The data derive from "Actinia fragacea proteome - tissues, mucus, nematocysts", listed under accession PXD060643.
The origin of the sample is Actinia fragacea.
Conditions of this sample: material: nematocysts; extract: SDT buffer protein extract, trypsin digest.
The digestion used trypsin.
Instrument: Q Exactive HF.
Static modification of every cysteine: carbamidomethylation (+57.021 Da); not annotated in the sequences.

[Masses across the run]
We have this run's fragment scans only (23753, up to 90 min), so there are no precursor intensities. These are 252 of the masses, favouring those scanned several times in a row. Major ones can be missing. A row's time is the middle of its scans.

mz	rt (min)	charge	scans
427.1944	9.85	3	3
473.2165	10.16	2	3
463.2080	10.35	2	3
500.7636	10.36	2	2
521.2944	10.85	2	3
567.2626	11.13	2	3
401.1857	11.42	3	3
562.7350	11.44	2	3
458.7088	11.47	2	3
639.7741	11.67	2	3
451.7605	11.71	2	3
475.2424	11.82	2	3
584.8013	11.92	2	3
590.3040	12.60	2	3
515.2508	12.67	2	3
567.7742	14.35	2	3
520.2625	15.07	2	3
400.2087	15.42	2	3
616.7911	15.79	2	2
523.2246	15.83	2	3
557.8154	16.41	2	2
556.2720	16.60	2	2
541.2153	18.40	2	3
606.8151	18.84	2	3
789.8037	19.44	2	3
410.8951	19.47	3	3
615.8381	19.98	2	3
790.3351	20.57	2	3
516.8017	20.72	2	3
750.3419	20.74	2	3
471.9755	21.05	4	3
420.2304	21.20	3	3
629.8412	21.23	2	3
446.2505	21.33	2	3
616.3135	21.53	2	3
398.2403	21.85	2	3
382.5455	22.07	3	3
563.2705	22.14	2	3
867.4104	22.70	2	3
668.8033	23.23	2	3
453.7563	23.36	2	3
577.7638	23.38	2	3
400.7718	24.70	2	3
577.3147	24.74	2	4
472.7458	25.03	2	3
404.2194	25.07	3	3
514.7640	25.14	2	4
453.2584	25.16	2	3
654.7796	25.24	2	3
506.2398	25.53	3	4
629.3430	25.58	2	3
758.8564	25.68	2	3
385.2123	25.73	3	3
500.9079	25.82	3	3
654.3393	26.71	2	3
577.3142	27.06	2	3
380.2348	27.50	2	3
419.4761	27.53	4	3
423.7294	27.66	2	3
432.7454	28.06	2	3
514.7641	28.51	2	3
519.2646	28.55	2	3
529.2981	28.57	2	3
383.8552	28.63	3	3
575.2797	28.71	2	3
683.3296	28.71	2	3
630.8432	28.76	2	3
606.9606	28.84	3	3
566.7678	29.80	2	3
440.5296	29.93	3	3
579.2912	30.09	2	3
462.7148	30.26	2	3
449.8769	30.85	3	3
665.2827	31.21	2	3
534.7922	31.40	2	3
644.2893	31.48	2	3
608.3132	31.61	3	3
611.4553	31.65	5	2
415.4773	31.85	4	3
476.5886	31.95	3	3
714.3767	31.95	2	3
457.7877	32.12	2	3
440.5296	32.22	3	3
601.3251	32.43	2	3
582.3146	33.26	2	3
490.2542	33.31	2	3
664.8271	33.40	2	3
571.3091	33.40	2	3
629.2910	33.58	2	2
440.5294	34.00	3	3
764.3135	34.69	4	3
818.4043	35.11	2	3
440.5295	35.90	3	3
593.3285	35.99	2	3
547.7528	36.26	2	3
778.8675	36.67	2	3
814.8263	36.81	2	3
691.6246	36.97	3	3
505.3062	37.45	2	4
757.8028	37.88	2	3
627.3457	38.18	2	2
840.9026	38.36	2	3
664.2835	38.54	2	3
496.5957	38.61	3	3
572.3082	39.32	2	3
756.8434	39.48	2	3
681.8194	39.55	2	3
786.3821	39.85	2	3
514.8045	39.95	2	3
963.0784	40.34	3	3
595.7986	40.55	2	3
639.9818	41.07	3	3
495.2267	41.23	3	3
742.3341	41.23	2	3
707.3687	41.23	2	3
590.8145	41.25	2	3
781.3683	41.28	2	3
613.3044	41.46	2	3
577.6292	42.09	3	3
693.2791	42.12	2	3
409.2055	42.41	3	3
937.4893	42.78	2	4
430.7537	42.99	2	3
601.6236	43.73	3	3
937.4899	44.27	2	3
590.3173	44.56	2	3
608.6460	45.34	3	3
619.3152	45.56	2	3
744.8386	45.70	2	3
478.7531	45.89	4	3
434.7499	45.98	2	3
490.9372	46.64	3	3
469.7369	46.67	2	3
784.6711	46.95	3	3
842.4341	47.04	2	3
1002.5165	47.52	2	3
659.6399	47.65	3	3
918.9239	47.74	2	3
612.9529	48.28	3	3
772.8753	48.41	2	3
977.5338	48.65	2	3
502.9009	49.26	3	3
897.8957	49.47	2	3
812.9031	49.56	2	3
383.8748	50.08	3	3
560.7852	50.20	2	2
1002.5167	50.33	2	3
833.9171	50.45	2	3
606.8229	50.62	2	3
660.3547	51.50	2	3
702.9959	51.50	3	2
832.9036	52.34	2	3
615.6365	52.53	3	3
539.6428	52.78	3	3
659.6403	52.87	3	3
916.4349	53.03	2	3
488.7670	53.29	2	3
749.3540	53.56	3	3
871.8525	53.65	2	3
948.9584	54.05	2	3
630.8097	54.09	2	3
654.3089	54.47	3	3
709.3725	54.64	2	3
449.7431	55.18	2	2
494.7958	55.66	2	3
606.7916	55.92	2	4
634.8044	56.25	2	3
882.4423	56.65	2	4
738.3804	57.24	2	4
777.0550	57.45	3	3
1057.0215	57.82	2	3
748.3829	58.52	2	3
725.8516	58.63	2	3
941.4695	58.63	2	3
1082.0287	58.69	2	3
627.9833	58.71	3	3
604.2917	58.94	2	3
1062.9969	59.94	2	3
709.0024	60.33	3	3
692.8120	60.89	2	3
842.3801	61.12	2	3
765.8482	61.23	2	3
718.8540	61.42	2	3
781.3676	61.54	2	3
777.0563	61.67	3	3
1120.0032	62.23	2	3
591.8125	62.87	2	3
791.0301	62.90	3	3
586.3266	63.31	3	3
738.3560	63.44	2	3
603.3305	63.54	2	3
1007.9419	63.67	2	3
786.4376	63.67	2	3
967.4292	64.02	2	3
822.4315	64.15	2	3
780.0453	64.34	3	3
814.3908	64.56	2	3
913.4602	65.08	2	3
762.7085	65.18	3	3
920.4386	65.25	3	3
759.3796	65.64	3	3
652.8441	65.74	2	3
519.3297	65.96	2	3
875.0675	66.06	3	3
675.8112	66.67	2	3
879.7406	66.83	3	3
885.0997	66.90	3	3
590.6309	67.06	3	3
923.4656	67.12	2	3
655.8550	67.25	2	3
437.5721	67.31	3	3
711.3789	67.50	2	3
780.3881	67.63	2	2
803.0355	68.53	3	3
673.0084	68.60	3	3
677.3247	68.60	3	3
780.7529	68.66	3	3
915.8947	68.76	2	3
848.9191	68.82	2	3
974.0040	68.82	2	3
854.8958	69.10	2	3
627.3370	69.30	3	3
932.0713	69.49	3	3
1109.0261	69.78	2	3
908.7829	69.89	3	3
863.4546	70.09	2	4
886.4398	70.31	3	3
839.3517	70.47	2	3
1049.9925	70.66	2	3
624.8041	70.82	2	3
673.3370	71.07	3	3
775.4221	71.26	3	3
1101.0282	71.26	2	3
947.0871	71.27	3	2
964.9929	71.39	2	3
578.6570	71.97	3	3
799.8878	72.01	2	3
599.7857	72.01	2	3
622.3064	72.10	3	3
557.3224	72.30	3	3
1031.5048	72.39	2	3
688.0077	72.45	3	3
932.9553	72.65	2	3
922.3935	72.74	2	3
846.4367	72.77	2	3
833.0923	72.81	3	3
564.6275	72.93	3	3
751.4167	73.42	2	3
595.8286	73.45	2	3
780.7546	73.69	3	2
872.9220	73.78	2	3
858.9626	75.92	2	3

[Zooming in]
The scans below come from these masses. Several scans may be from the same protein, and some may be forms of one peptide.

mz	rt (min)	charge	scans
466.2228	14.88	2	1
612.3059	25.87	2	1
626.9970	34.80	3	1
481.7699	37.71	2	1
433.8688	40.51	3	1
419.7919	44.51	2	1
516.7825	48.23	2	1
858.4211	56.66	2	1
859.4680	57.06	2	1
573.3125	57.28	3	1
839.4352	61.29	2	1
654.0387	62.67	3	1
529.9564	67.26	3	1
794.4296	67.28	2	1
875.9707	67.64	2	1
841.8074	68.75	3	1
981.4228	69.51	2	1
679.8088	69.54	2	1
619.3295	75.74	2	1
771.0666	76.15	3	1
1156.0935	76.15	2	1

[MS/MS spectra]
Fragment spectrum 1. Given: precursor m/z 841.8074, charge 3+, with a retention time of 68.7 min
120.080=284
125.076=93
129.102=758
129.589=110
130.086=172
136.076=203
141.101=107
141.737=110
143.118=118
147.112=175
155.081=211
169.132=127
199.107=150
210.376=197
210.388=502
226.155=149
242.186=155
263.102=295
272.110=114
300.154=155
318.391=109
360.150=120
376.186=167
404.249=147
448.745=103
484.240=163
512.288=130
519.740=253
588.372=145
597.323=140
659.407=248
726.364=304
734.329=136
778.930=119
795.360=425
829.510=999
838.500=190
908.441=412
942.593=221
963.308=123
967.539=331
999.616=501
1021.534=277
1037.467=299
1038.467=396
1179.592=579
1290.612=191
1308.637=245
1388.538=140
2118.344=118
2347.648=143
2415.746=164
Match: unidentified

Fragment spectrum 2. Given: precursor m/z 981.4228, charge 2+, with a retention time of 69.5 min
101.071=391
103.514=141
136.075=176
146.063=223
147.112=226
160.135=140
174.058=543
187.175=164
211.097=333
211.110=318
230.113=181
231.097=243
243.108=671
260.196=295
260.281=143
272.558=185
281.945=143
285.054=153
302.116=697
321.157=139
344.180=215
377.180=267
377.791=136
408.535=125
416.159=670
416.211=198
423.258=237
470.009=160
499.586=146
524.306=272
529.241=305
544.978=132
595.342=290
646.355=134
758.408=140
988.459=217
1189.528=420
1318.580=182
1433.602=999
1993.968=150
Match: [+42.0106]-MQNIDESNDDYATYLK, probability 99%
Peak labels: Q immonium = 101.071; Y immonium = 136.075; a1 = 146.063; y1 = 147.112; b1 = 174.058; internal QN = 243.108; y2 = 260.196; b2 = 302.116; b3 = 416.159; y3 = 423.258; y4 = 524.306; b4 = 529.241; y5 = 595.342; y6 = 758.408; y8 = 988.459; y10 = 1189.528; y11 = 1318.580; y12 = 1433.602

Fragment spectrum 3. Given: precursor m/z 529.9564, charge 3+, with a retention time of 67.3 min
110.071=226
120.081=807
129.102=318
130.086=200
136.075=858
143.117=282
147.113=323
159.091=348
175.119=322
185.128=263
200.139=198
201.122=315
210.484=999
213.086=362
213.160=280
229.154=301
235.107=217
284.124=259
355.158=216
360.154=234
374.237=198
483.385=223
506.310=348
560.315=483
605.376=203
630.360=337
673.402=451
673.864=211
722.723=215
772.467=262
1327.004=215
Match: YAPEQNLVIWNIK, probability 99%
Peak labels: y1-H2O = 129.102; y1-NH3 = 130.086; Y immonium = 136.075; y1 = 147.113; W immonium = 159.091; b2 = 235.107; internal PEQ = 355.158; y3 = 374.237; y4 = 560.315; y5 = 673.402; y6 = 772.467

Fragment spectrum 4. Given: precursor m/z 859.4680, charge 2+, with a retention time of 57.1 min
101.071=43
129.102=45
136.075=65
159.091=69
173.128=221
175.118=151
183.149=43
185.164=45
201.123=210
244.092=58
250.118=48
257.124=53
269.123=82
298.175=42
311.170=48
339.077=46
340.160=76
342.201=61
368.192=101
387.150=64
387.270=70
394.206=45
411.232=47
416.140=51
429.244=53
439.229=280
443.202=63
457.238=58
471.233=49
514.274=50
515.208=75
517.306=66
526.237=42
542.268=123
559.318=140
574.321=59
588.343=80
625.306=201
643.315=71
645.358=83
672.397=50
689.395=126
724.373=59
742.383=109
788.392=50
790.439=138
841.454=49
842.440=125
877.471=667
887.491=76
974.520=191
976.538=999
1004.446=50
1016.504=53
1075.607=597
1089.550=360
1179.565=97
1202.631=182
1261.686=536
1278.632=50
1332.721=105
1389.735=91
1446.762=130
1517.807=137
Match: TVAGGAWVVSTTAAATVR, probability 99%
Peak labels: W immonium = 159.091; a2 = 173.128; y1 = 175.118; b2 = 201.123; internal AGGA = 257.124; b4-H2O = 311.170; b5-H2O = 368.192; y4-NH3 = 429.244; b6-H2O = 439.229; b6 = 457.238; y5 = 517.306; y6 = 588.343; b7-H2O = 625.306; b7 = 643.315; y7 = 689.395; b8-H2O = 724.373; b8 = 742.383; y8 = 790.439; b9 = 841.454; y9 = 877.471; y10 = 976.538; y11 = 1075.607; y12 = 1261.686; y13 = 1332.721; y14 = 1389.735; y15 = 1446.762; y16 = 1517.807

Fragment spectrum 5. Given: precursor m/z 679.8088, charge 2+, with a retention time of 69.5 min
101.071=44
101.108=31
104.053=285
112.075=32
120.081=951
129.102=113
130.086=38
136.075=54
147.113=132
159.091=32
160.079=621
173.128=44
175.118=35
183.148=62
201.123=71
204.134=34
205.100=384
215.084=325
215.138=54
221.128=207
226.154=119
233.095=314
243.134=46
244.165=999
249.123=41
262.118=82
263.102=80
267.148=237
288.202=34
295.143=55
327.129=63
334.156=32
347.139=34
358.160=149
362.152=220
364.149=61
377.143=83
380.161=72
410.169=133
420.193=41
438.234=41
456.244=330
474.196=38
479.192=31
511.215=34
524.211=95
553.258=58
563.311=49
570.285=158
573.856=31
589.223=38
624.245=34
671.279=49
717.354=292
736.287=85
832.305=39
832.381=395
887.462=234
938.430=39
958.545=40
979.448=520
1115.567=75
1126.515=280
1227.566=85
Match: MTFFDFNPDPK, probability 99%
Peak labels: K immonium = 101.108; M immonium = 104.053; F immonium = 120.081; y1-H2O = 129.102; y1-NH3 = 130.086; y1 = 147.113; a2 = 205.100; b2-H2O = 215.084; internal TF-CO = 221.128; y2-H2O = 226.154; b2 = 233.095; y2 = 244.165; internal TF = 249.123; internal FN = 262.118; internal FD = 263.102; internal FF-CO = 267.148; internal FF = 295.143; internal NPD = 327.129; b3-H2O = 362.152; internal DFN = 377.143; b3 = 380.161; internal FFD = 410.169; y4-H2O = 438.234; y4 = 456.244; internal DFNP = 474.196; internal TFFD = 511.215; internal FDFN = 524.211; y5-NH3 = 553.258; y5 = 570.285; b5-H2O = 624.245; y6 = 717.354; y7 = 832.381; y8 = 979.448; y9 = 1126.515; y10 = 1227.566

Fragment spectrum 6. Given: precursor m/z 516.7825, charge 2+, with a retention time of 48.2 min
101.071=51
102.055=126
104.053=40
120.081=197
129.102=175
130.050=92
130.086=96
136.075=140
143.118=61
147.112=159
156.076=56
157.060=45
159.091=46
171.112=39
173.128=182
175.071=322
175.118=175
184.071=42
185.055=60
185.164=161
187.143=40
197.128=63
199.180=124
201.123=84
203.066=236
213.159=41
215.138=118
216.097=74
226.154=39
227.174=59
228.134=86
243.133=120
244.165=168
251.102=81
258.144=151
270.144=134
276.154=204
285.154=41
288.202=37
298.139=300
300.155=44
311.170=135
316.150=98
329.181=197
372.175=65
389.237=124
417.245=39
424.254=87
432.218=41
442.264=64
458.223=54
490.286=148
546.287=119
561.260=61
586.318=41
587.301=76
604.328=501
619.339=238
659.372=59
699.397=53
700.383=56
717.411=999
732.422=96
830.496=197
Match: DSILNTIEK, probability 99%
Peak labels: E immonium = 102.055; y1-H2O = 129.102; y1-NH3 = 130.086; y1 = 147.112; internal SI-CO = 173.128; a2 = 175.071; b2-H2O = 185.055; internal TI-CO = 187.143; internal TI-H2O = 197.128; internal IL-CO = 199.180; internal SI = 201.123; b2 = 203.066; internal TI = 215.138; internal NT = 216.097; internal IL = 227.174; internal LN = 228.134; internal IE = 243.133; y2-H2O = 258.144; y2 = 276.154; b3-H2O = 298.139; internal LNT-H2O = 311.170; b3 = 316.150; internal LNT = 329.181; y3 = 389.237; internal ILNT = 442.264; internal NTIE = 458.223; y4 = 490.286; y5-H2O = 586.318; y5-NH3 = 587.301; y5 = 604.328; y6-H2O = 699.397; y6-NH3 = 700.383; y6 = 717.411; y7 = 830.496

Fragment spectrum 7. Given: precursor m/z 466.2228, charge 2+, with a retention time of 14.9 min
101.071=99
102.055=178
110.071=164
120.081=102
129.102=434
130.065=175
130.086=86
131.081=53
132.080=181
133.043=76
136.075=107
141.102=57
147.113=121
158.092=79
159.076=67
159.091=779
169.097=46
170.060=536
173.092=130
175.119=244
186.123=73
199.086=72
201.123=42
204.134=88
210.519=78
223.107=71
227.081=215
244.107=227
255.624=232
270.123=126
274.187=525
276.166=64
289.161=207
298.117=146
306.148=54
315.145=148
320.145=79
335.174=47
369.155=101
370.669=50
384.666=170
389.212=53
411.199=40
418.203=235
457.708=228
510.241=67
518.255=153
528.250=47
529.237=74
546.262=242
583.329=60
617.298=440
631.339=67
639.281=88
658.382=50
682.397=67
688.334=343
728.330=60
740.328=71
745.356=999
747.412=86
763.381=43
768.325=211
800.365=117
Match: WGAAQEGGR, probability 99%
Peak labels: Q immonium = 101.071; E immonium = 102.055; y1-NH3 = 158.092; W immonium = 159.091; y1 = 175.119; b2 = 244.107; y3 = 289.161; b3 = 315.145; y4 = 418.203; p-NH3++ = 457.708; y5-H2O = 528.250; y5-NH3 = 529.237; y5 = 546.262; y6 = 617.298; y7 = 688.334; y8-NH3 = 728.330; y8 = 745.356

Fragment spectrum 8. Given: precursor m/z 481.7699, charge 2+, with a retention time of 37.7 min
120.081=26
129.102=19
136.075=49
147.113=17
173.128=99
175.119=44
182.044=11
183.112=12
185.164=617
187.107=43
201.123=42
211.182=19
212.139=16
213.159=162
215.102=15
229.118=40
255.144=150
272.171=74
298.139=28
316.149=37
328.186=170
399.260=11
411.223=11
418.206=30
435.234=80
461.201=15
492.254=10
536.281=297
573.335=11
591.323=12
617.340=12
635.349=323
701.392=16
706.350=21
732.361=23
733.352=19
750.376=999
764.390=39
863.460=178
Match: VLDVTYPR, probability 99%
Peak labels: Y immonium = 136.075; internal VT-CO = 173.128; y1 = 175.119; internal VT-H2O = 183.112; a2 = 185.164; internal DV-CO = 187.107; internal VT = 201.123; b2 = 213.159; internal DV = 215.102; internal LD = 229.118; y2-NH3 = 255.144; y2 = 272.171; internal DVT-H2O = 298.139; internal DVT = 316.149; b3 = 328.186; y3-NH3 = 418.206; y3 = 435.234; y4 = 536.281; y5-H2O = 617.340; y5 = 635.349; y6-H2O = 732.361; y6-NH3 = 733.352; y6 = 750.376; y7 = 863.460

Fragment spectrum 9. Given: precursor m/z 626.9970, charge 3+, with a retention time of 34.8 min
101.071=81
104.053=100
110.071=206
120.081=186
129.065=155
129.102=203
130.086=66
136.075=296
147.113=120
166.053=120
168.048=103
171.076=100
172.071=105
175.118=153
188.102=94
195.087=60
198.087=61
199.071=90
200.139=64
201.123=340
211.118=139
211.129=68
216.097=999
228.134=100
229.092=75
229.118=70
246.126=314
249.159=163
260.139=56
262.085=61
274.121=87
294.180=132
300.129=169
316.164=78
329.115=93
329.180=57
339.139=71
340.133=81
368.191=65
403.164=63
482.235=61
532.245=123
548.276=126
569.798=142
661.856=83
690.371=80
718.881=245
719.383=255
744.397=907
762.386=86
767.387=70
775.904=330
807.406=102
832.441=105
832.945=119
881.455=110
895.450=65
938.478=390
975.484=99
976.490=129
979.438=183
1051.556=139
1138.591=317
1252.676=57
Match: TNINGGAISLGHPVGTSGAR, probability 99%
Peak labels: internal GA-CO = 101.071; H immonium = 110.071; internal GA = 129.065; internal NG = 172.071; y1 = 175.118; a2 = 188.102; internal GH = 195.087; b2-H2O = 198.087; b2-NH3 = 199.071; internal NI-CO = 200.139; internal IS = 201.123; b2 = 216.097; internal NI = 228.134; internal NGG = 229.092; internal NGGA = 300.129; b3 = 329.180; b5-H2O = 482.235; y6 = 548.276; y12++ = 569.798; y14++ = 661.856; y15++ = 690.371; y16++ = 718.881; y16++ 13C = 719.383; y8 = 744.397; y17-NH3++ = 767.387; y17++ = 775.904; y18++ = 832.441; y18++ 13C = 832.945; y9 = 881.455; y10 = 938.478; y11 = 1051.556; y12 = 1138.591

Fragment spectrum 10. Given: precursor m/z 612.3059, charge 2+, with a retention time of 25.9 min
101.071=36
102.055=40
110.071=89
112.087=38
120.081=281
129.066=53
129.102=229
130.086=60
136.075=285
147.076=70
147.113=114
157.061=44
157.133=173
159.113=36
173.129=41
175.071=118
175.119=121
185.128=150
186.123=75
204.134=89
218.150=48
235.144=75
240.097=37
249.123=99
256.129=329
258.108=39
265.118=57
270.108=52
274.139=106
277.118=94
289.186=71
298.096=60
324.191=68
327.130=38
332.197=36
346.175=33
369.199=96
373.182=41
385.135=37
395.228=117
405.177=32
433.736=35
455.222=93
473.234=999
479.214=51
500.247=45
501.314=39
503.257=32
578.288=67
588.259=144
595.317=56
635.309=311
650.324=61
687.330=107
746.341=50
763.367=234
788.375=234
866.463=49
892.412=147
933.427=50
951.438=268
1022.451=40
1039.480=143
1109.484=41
Match: ALFEQGSSSAAR, probability 99%
Peak labels: Q immonium = 101.071; E immonium = 102.055; R-NH3 immonium = 112.087; F immonium = 120.081; a2 = 157.133; y1 = 175.119; b2 = 185.128; b3 = 332.197; y8-H2O++ = 373.182; internal FEQ = 405.177; y6 = 578.288; y7 = 635.309; y8-NH3 = 746.341; y8 = 763.367; y9 = 892.412; y10-NH3 = 1022.451; y10 = 1039.480

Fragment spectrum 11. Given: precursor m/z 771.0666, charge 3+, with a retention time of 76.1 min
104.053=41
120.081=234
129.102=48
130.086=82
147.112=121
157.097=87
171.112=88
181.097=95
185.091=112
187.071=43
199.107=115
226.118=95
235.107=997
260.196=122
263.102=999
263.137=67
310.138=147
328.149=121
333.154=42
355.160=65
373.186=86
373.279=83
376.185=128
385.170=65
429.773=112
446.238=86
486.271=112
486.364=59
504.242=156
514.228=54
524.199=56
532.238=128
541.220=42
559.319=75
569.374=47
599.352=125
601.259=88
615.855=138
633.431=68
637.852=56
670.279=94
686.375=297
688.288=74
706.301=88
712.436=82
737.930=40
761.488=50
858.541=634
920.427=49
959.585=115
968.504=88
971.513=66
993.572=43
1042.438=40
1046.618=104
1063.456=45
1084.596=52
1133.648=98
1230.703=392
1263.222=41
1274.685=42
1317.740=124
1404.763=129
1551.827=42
Match: DFIPTEGFSSPSSTPQFLLLK, probability 99%
Peak labels: F immonium = 120.081; y1-H2O = 129.102; y1-NH3 = 130.086; y1 = 147.112; internal SP-CO = 157.097; internal PT-CO = 171.112; internal PT-H2O = 181.097; internal SP = 185.091; internal EG = 187.071; internal PT = 199.107; internal PQ = 226.118; a2 = 235.107; y2 = 260.196; b2 = 263.102; internal PTE-H2O = 310.138; internal PTE = 328.149; internal PQF = 373.186; y3 = 373.279; b3 = 376.185; internal PTEG = 385.170; y7++ = 429.773; internal PQFL = 486.271; y4 = 486.364; internal PTEGF = 532.238; internal PQFLL = 599.352; y11++ = 615.855; y5 = 633.431; internal PQFLLL = 712.436; y6 = 761.488; y7 = 858.541; y8 = 959.585; y18++ = 968.504; y9 = 1046.618; y10 = 1133.648; y11 = 1230.703; y12 = 1317.740; y13 = 1404.763; y14 = 1551.827

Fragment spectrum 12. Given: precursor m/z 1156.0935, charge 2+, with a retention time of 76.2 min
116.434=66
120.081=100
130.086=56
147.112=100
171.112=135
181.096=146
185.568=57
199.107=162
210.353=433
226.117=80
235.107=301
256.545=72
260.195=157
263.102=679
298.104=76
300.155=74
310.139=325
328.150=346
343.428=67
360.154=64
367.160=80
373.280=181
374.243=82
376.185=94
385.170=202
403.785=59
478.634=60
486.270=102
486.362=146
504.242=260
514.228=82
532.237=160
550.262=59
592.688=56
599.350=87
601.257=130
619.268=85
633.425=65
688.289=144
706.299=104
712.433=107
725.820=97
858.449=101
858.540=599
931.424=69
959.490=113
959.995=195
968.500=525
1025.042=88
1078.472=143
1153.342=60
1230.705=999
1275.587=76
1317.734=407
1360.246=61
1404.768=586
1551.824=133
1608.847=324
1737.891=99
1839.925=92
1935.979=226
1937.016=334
Same neutral mass as scan 11, in a different charge state and at about the same time. Recurring here: scan 11's y4, y5, y7, y11, y12, y13, y14 and y18++.
Match: DFIPTEGFSSPSSTPQFLLLK, probability 99%
Peak labels: F immonium = 120.081; y1-NH3 = 130.086; y1 = 147.112; internal PT-CO = 171.112; internal PT-H2O = 181.096; internal PT = 199.107; internal PQ = 226.117; a2 = 235.107; y2 = 260.195; b2 = 263.102; internal PTE-H2O = 310.139; internal PTE = 328.150; y3 = 373.280; internal FLL = 374.243; b3 = 376.185; internal PTEG = 385.170; internal PQFL = 486.270; y4 = 486.362; internal PTEGF = 532.237; internal PQFLL = 599.350; internal PTEGFS = 619.268; y5 = 633.425; internal PQFLLL = 712.433; y7 = 858.540; y18-H2O++ = 959.490; y18-NH3++ = 959.995; y18++ = 968.500; y19++ = 1025.042; y11 = 1230.705; y12 = 1317.734; y13 = 1404.768; y14 = 1551.824; y15 = 1608.847; y16 = 1737.891; y18 = 1935.979

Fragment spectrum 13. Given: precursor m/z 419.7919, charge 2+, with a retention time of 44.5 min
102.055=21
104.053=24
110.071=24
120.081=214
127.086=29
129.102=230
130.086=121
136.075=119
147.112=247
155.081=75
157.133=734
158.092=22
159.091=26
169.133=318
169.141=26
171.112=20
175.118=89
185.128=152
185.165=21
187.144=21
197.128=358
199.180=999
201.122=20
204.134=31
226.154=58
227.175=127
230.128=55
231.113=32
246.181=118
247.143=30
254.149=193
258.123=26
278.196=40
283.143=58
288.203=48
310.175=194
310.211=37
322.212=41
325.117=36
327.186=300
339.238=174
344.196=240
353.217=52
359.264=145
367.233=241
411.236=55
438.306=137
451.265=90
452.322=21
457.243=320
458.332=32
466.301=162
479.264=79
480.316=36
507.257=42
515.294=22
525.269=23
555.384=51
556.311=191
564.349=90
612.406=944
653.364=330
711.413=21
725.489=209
Match: LIGPVLVK, probability 99%
Peak labels: y1-H2O = 129.102; y1-NH3 = 130.086; y1 = 147.112; a2 = 199.180; b2 = 227.175; y2 = 246.181; internal GPV = 254.149; y5++ = 278.196; internal PVL = 310.211; y3 = 359.264; internal IGPV = 367.233; a5 = 452.322; y4 = 458.332; b5 = 480.316; y5 = 555.384; y6 = 612.406; y7 = 725.489

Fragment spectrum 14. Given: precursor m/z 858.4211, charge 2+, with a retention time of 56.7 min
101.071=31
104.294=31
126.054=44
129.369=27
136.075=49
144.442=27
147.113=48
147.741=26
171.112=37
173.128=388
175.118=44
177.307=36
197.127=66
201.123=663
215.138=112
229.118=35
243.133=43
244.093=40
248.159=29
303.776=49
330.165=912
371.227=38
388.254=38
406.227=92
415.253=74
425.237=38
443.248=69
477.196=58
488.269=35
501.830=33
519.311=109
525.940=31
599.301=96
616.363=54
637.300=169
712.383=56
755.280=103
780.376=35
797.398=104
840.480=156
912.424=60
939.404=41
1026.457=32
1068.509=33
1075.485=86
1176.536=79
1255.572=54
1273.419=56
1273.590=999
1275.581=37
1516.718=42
Match: TVEIPTYDYDIASTK, probability 99%
Peak labels: Y immonium = 136.075; y1 = 147.113; a2 = 173.128; b2 = 201.123; internal EI-CO = 215.138; internal VE = 229.118; internal EI = 243.133; y2 = 248.159; b3 = 330.165; y4 = 406.227; a4 = 415.253; b4-H2O = 425.237; b4 = 443.248; internal PTYD = 477.196; y5 = 519.311; y11++ = 637.300; internal PTYDYD = 755.280; y7-NH3 = 780.376; y7 = 797.398; y8 = 912.424; y9 = 1075.485; y10 = 1176.536; y11-H2O = 1255.572; y11 = 1273.590

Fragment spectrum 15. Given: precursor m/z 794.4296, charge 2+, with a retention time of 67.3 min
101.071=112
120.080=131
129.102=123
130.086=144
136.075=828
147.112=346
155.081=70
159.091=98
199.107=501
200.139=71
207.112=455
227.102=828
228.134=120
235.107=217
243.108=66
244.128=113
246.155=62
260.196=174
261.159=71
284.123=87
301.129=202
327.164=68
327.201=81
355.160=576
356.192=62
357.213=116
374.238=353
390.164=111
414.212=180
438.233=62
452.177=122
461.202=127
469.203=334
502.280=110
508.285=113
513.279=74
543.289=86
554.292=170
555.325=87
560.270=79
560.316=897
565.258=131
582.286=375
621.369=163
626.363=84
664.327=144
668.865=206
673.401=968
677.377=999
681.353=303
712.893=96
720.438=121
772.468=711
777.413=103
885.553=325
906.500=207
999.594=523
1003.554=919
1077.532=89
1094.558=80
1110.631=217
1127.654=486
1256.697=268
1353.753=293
Same neutral mass as scan 3, at another charge and at about the same time. Shared peaks include that scan's b2, y1, y3, y4, y5 and y6.
Match: YAPEQNLVIWNIK, probability 99%
Peak labels: Q immonium = 101.071; y1-H2O = 129.102; y1-NH3 = 130.086; Y immonium = 136.075; y1 = 147.112; W immonium = 159.091; internal PE-CO = 199.107; internal NL-CO = 200.139; a2 = 207.112; internal PE = 227.102; internal NL = 228.134; b2 = 235.107; internal QN = 243.108; y2 = 260.196; internal WN = 301.129; internal NLV = 327.201; internal PEQ = 355.160; internal QNL = 356.192; y3-NH3 = 357.213; y3 = 374.238; internal IWN = 414.212; b4 = 461.202; internal PEQN = 469.203; internal VIWN = 513.279; y4-NH3 = 543.289; y4 = 560.316; internal PEQNL = 582.286; y11-NH3++ = 668.865; y5 = 673.401; y11++ = 677.377; internal PEQNLV = 681.353; y12++ = 712.893; y6 = 772.468; y7 = 885.553; y8 = 999.594; y9-NH3 = 1110.631; y9 = 1127.654; y10 = 1256.697; y11 = 1353.753

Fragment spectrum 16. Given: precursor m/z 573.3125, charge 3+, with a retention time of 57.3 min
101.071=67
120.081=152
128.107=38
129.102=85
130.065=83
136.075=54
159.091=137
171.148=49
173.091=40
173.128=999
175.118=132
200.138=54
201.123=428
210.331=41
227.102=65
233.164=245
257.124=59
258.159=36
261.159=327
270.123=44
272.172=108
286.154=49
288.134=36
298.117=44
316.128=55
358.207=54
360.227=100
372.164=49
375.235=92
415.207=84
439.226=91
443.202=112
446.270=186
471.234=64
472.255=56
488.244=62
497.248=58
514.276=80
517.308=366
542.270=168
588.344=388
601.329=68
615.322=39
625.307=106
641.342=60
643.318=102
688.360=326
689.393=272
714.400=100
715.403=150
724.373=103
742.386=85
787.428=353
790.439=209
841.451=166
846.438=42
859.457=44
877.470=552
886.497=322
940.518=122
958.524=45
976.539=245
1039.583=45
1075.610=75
Same neutral mass as scan 4, at another charge and at about the same time. Shared peaks include that scan's y1, y5, y6, y7, y8, y9, y10 and y11.
Match: TVAGGAWVVSTTAAATVR, probability 99%
Peak labels: W immonium = 159.091; internal TA = 173.091; a2 = 173.128; y1 = 175.118; b2 = 201.123; internal AGGA = 257.124; internal WV-CO = 258.159; internal WV = 286.154; y3-NH3 = 358.207; internal GGAW = 372.164; y3 = 375.235; b6-H2O = 439.226; y4 = 446.270; internal WVVS = 472.255; y5 = 517.308; y6 = 588.344; a7 = 615.322; b7-H2O = 625.307; b7 = 643.318; y7 = 689.393; b8-H2O = 724.373; b8 = 742.386; y8 = 790.439; b9 = 841.451; y9-H2O = 859.457; y9 = 877.470; y10-H2O = 958.524; y10 = 976.539; y11 = 1075.610
Apparently also in the isolation window: LFVVSLSEPR (2+, m/z 573.83): b2 = 261.159; y2 = 272.172; b3 = 360.227; y4 = 488.244; y5 = 601.329; y6 = 688.360; y7 = 787.428; y8 = 886.497

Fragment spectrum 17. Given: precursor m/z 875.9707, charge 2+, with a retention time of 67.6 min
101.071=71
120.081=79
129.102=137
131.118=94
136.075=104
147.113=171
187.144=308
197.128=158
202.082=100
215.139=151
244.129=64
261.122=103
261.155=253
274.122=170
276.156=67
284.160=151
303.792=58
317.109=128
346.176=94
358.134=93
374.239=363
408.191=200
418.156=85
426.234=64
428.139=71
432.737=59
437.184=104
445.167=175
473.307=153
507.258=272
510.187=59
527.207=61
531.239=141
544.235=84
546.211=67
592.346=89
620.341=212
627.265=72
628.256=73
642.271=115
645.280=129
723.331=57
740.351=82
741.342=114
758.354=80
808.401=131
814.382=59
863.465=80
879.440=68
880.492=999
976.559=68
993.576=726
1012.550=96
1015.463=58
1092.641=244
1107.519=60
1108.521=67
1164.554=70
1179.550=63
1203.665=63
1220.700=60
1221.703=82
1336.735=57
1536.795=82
Match: ITSNDQVLPYFVINK, probability 99%
Peak labels: Q immonium = 101.071; F immonium = 120.081; y1-H2O = 129.102; Y immonium = 136.075; y1 = 147.113; a2 = 187.144; b2-H2O = 197.128; internal SN = 202.082; b2 = 215.139; y2-NH3 = 244.129; internal PY = 261.122; y2 = 261.155; b3-H2O = 284.160; internal SND = 317.109; internal NDQ = 358.134; y3 = 374.239; internal PYF = 408.191; internal TSND = 418.156; internal SNDQ = 445.167; y4 = 473.307; internal PYFV = 507.258; b5 = 531.239; internal PYFVI = 620.341; b6-NH3 = 642.271; b7-H2O = 740.351; b7-NH3 = 741.342; y7-NH3 = 863.465; y7 = 880.492; y8 = 993.576; y9 = 1092.641; y10-NH3 = 1203.665; y10 = 1220.700; y10 13C = 1221.703; y13 = 1536.795

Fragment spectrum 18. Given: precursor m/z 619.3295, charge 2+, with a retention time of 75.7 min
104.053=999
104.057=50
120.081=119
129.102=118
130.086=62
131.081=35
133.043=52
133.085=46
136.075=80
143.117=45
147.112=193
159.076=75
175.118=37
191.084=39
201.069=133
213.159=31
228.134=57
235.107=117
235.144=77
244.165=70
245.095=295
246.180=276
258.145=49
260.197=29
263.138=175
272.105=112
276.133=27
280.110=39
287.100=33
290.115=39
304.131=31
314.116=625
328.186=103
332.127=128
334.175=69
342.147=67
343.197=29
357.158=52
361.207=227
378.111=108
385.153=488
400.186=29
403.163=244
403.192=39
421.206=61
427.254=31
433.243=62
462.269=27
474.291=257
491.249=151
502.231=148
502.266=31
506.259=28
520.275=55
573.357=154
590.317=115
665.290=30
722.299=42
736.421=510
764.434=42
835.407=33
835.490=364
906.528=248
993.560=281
Match: [+42.0106]-AMSAVYVLDVK, probability 99%
Peak labels: M immonium = 104.053; y1-H2O = 129.102; y1-NH3 = 130.086; internal SA-CO = 131.081; Y immonium = 136.075; y1 = 147.112; internal SA = 159.076; internal VL = 213.159; internal VY-CO = 235.144; b2 = 245.095; y2 = 246.180; internal SAV = 258.145; internal VY = 263.138; internal MSA-H2O = 272.105; internal MSA = 290.115; a3 = 304.131; b3-H2O = 314.116; internal VLD = 328.186; b3 = 332.127; internal AVY = 334.175; y3-H2O = 343.197; y3 = 361.207; b4-H2O = 385.153; b4 = 403.163; internal SAVY = 421.206; internal VLDV = 427.254; internal AVYV = 433.243; y4 = 474.291; internal YVLD = 491.249; b5 = 502.231; y5 = 573.357; b6 = 665.290; y6 = 736.421; y7 = 835.490; y8 = 906.528; y9 = 993.560

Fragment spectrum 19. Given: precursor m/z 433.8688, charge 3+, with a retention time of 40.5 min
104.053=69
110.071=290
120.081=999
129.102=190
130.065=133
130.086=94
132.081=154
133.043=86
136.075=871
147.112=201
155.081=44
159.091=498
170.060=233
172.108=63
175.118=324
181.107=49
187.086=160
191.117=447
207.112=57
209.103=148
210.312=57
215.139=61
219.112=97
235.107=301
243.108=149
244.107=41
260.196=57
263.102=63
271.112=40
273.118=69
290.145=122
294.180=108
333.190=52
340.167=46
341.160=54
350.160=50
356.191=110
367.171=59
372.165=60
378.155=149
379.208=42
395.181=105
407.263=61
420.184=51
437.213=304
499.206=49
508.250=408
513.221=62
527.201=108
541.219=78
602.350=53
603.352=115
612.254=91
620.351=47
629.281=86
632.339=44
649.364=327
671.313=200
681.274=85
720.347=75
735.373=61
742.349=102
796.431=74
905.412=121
Match: WAHYAYAFDR, probability 99%
Peak labels: H immonium = 110.071; F immonium = 120.081; Y immonium = 136.075; W immonium = 159.091; y1 = 175.118; internal AH-CO = 181.107; internal YA-CO = 207.112; internal AH = 209.103; y3++ = 219.112; internal YA = 235.107; internal FD = 263.102; y2-NH3 = 273.118; y2 = 290.145; internal AHY = 372.165; b3 = 395.181; y3-NH3 = 420.184; y3 = 437.213; y4 = 508.250; y8-NH3++ = 513.221; b5 = 629.281; y5 = 671.313; y6 = 742.349; y7 = 905.412

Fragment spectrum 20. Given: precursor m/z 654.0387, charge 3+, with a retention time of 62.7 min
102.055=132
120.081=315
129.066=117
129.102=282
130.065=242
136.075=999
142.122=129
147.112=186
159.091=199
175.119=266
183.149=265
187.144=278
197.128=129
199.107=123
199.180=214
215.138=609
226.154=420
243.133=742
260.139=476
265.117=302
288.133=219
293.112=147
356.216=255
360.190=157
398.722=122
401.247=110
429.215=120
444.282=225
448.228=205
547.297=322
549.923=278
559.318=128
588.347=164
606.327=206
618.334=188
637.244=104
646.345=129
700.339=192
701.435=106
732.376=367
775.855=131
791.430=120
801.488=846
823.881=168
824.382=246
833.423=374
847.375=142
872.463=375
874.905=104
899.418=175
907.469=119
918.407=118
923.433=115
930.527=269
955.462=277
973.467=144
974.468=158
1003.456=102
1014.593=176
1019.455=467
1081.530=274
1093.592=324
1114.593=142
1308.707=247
Match: LELAPKPPPALTNAVSWR, probability 99%
Peak labels: E immonium = 102.055; W immonium = 159.091; y1 = 175.119; a2 = 215.138; b2 = 243.133; b3 = 356.216; y3 = 448.228; y4 = 547.297; internal PKPPPA = 588.347; y11++ = 606.327; y5 = 618.334; y12-NH3++ = 646.345; y6 = 732.376; y7 = 833.423; b10 = 1014.593; y10 = 1114.593; y12 = 1308.707

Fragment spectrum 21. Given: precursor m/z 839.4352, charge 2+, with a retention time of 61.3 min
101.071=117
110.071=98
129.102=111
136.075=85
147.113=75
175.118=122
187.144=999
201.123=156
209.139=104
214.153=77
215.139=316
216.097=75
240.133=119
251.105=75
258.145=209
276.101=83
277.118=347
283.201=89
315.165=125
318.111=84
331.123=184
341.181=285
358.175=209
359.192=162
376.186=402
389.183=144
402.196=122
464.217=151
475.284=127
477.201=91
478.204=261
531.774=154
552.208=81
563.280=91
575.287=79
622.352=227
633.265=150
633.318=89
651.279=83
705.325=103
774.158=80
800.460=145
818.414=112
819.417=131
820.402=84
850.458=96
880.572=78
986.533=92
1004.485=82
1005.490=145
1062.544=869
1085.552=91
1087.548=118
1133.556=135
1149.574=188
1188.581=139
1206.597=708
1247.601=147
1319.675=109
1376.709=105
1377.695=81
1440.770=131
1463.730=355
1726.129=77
Match: TISGLGSPDEVFQTVK, probability 99%
Peak labels: Q immonium = 101.071; y1-H2O = 129.102; y1 = 147.113; a2 = 187.144; internal IS = 201.123; b2 = 215.139; internal ISG-H2O = 240.133; internal ISG = 258.145; internal SGLG = 315.165; b4-H2O = 341.181; internal EVF-H2O = 358.175; b4 = 359.192; internal EVF = 376.186; y4 = 475.284; y9++ = 531.774; y10++ = 575.287; y5 = 622.352; y7 = 850.458; y9 = 1062.544; y10 = 1149.574; y11-H2O = 1188.581; y11 = 1206.597; y12 = 1319.675; y13 = 1376.709; y14 = 1463.730

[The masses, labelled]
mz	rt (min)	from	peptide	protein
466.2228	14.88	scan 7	WGAAQEGGR	3-ketoacyl-CoA thiolase, mitochondrial-like (A0A6P8J7X2)
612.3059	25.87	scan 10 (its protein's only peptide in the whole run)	ALFEQGSSSAAR	Xin actin-binding repeat-containing protein 2-like isoform X2 (A0A6P8H2I3) (rests on one peptide)
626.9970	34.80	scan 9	TNINGGAISLGHPVGTSGAR	3-ketoacyl-CoA thiolase, mitochondrial-like (A0A6P8J7X2)
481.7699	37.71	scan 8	VLDVTYPR	Uncharacterized protein LOC116307243 (A0A6P8J8A0)
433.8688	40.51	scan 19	WAHYAYAFDR	Uncharacterized protein LOC116307243 (A0A6P8J8A0)
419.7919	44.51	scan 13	LIGPVLVK	Prefoldin subunit 6-like (A0A6P8J478)
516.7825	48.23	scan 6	DSILNTIEK	Coatomer subunit epsilon (A0A6P8H8Q5)
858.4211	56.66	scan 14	TVEIPTYDYDIASTK	uridine/cytidine kinase (A0A6P8H5Y1)
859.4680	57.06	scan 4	TVAGGAWVVSTTAAATVR	60S ribosomal protein L37a-like (A0A6P8IR03)
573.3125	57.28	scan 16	TVAGGAWVVSTTAAATVR	60S ribosomal protein L37a-like (A0A6P8IR03)
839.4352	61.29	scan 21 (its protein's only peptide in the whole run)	TISGLGSPDEVFQTVK	UMP-CMP kinase (A0A6P8I6Z7) (rests on one peptide)
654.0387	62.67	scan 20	LELAPKPPPALTNAVSWR	AP-1 complex subunit mu-1-like (A0A6P8IR05)
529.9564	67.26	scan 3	YAPEQNLVIWNIK	AP-1 complex subunit mu-1-like (A0A6P8IR05)
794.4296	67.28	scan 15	YAPEQNLVIWNIK	AP-1 complex subunit mu-1-like (A0A6P8IR05)
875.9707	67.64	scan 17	ITSNDQVLPYFVINK	Sodium-dependent multivitamin transporter-like (A0A6P8IIC4)
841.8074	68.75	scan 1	no label	-
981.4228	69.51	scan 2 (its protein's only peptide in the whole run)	[+42.0106]-MQNIDESNDDYATYLK	Uncharacterized protein LOC116295671 (A0A6P8HVN0) (rests on one peptide)
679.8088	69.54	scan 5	MTFFDFNPDPK	Sodium-dependent multivitamin transporter-like (A0A6P8IIC4)
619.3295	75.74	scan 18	[+42.0106]-AMSAVYVLDVK	AP-1 complex subunit mu-1-like (A0A6P8IR05)
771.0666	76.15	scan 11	DFIPTEGFSSPSSTPQFLLLK	Leucine-rich PPR motif-containing protein, mitochondrial-like (A0A6P8IET1)
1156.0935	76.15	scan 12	DFIPTEGFSSPSSTPQFLLLK	Leucine-rich PPR motif-containing protein, mitochondrial-like (A0A6P8IET1)

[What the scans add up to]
- Scans 3, 15, 18 and 20: 3 peptides of AP-1 complex subunit mu-1-like (LOC116303896, A0A6P8IR05, Actinia tenebrosa). These scans cover residues 2-12, 143-160 and 334-346 of its 423 residues.
- Scans 5 and 17: 2 peptides of Sodium-dependent multivitamin transporter-like (LOC116301489, A0A6P8IIC4, Actinia tenebrosa). These scans cover residues 223-233 and 312-326 of its 612 residues.
- Scans 7 and 9: 2 peptides of 3-ketoacyl-CoA thiolase, mitochondrial-like (LOC116307168, A0A6P8J7X2, Actinia tenebrosa). These scans cover residues 190-198 and 341-360 of its 397 residues.
- Scans 8 and 19: 2 peptides of Uncharacterized protein LOC116307243 (LOC116307243, A0A6P8J8A0, Actinia tenebrosa). These scans cover residues 67-74 and 141-150 of its 221 residues.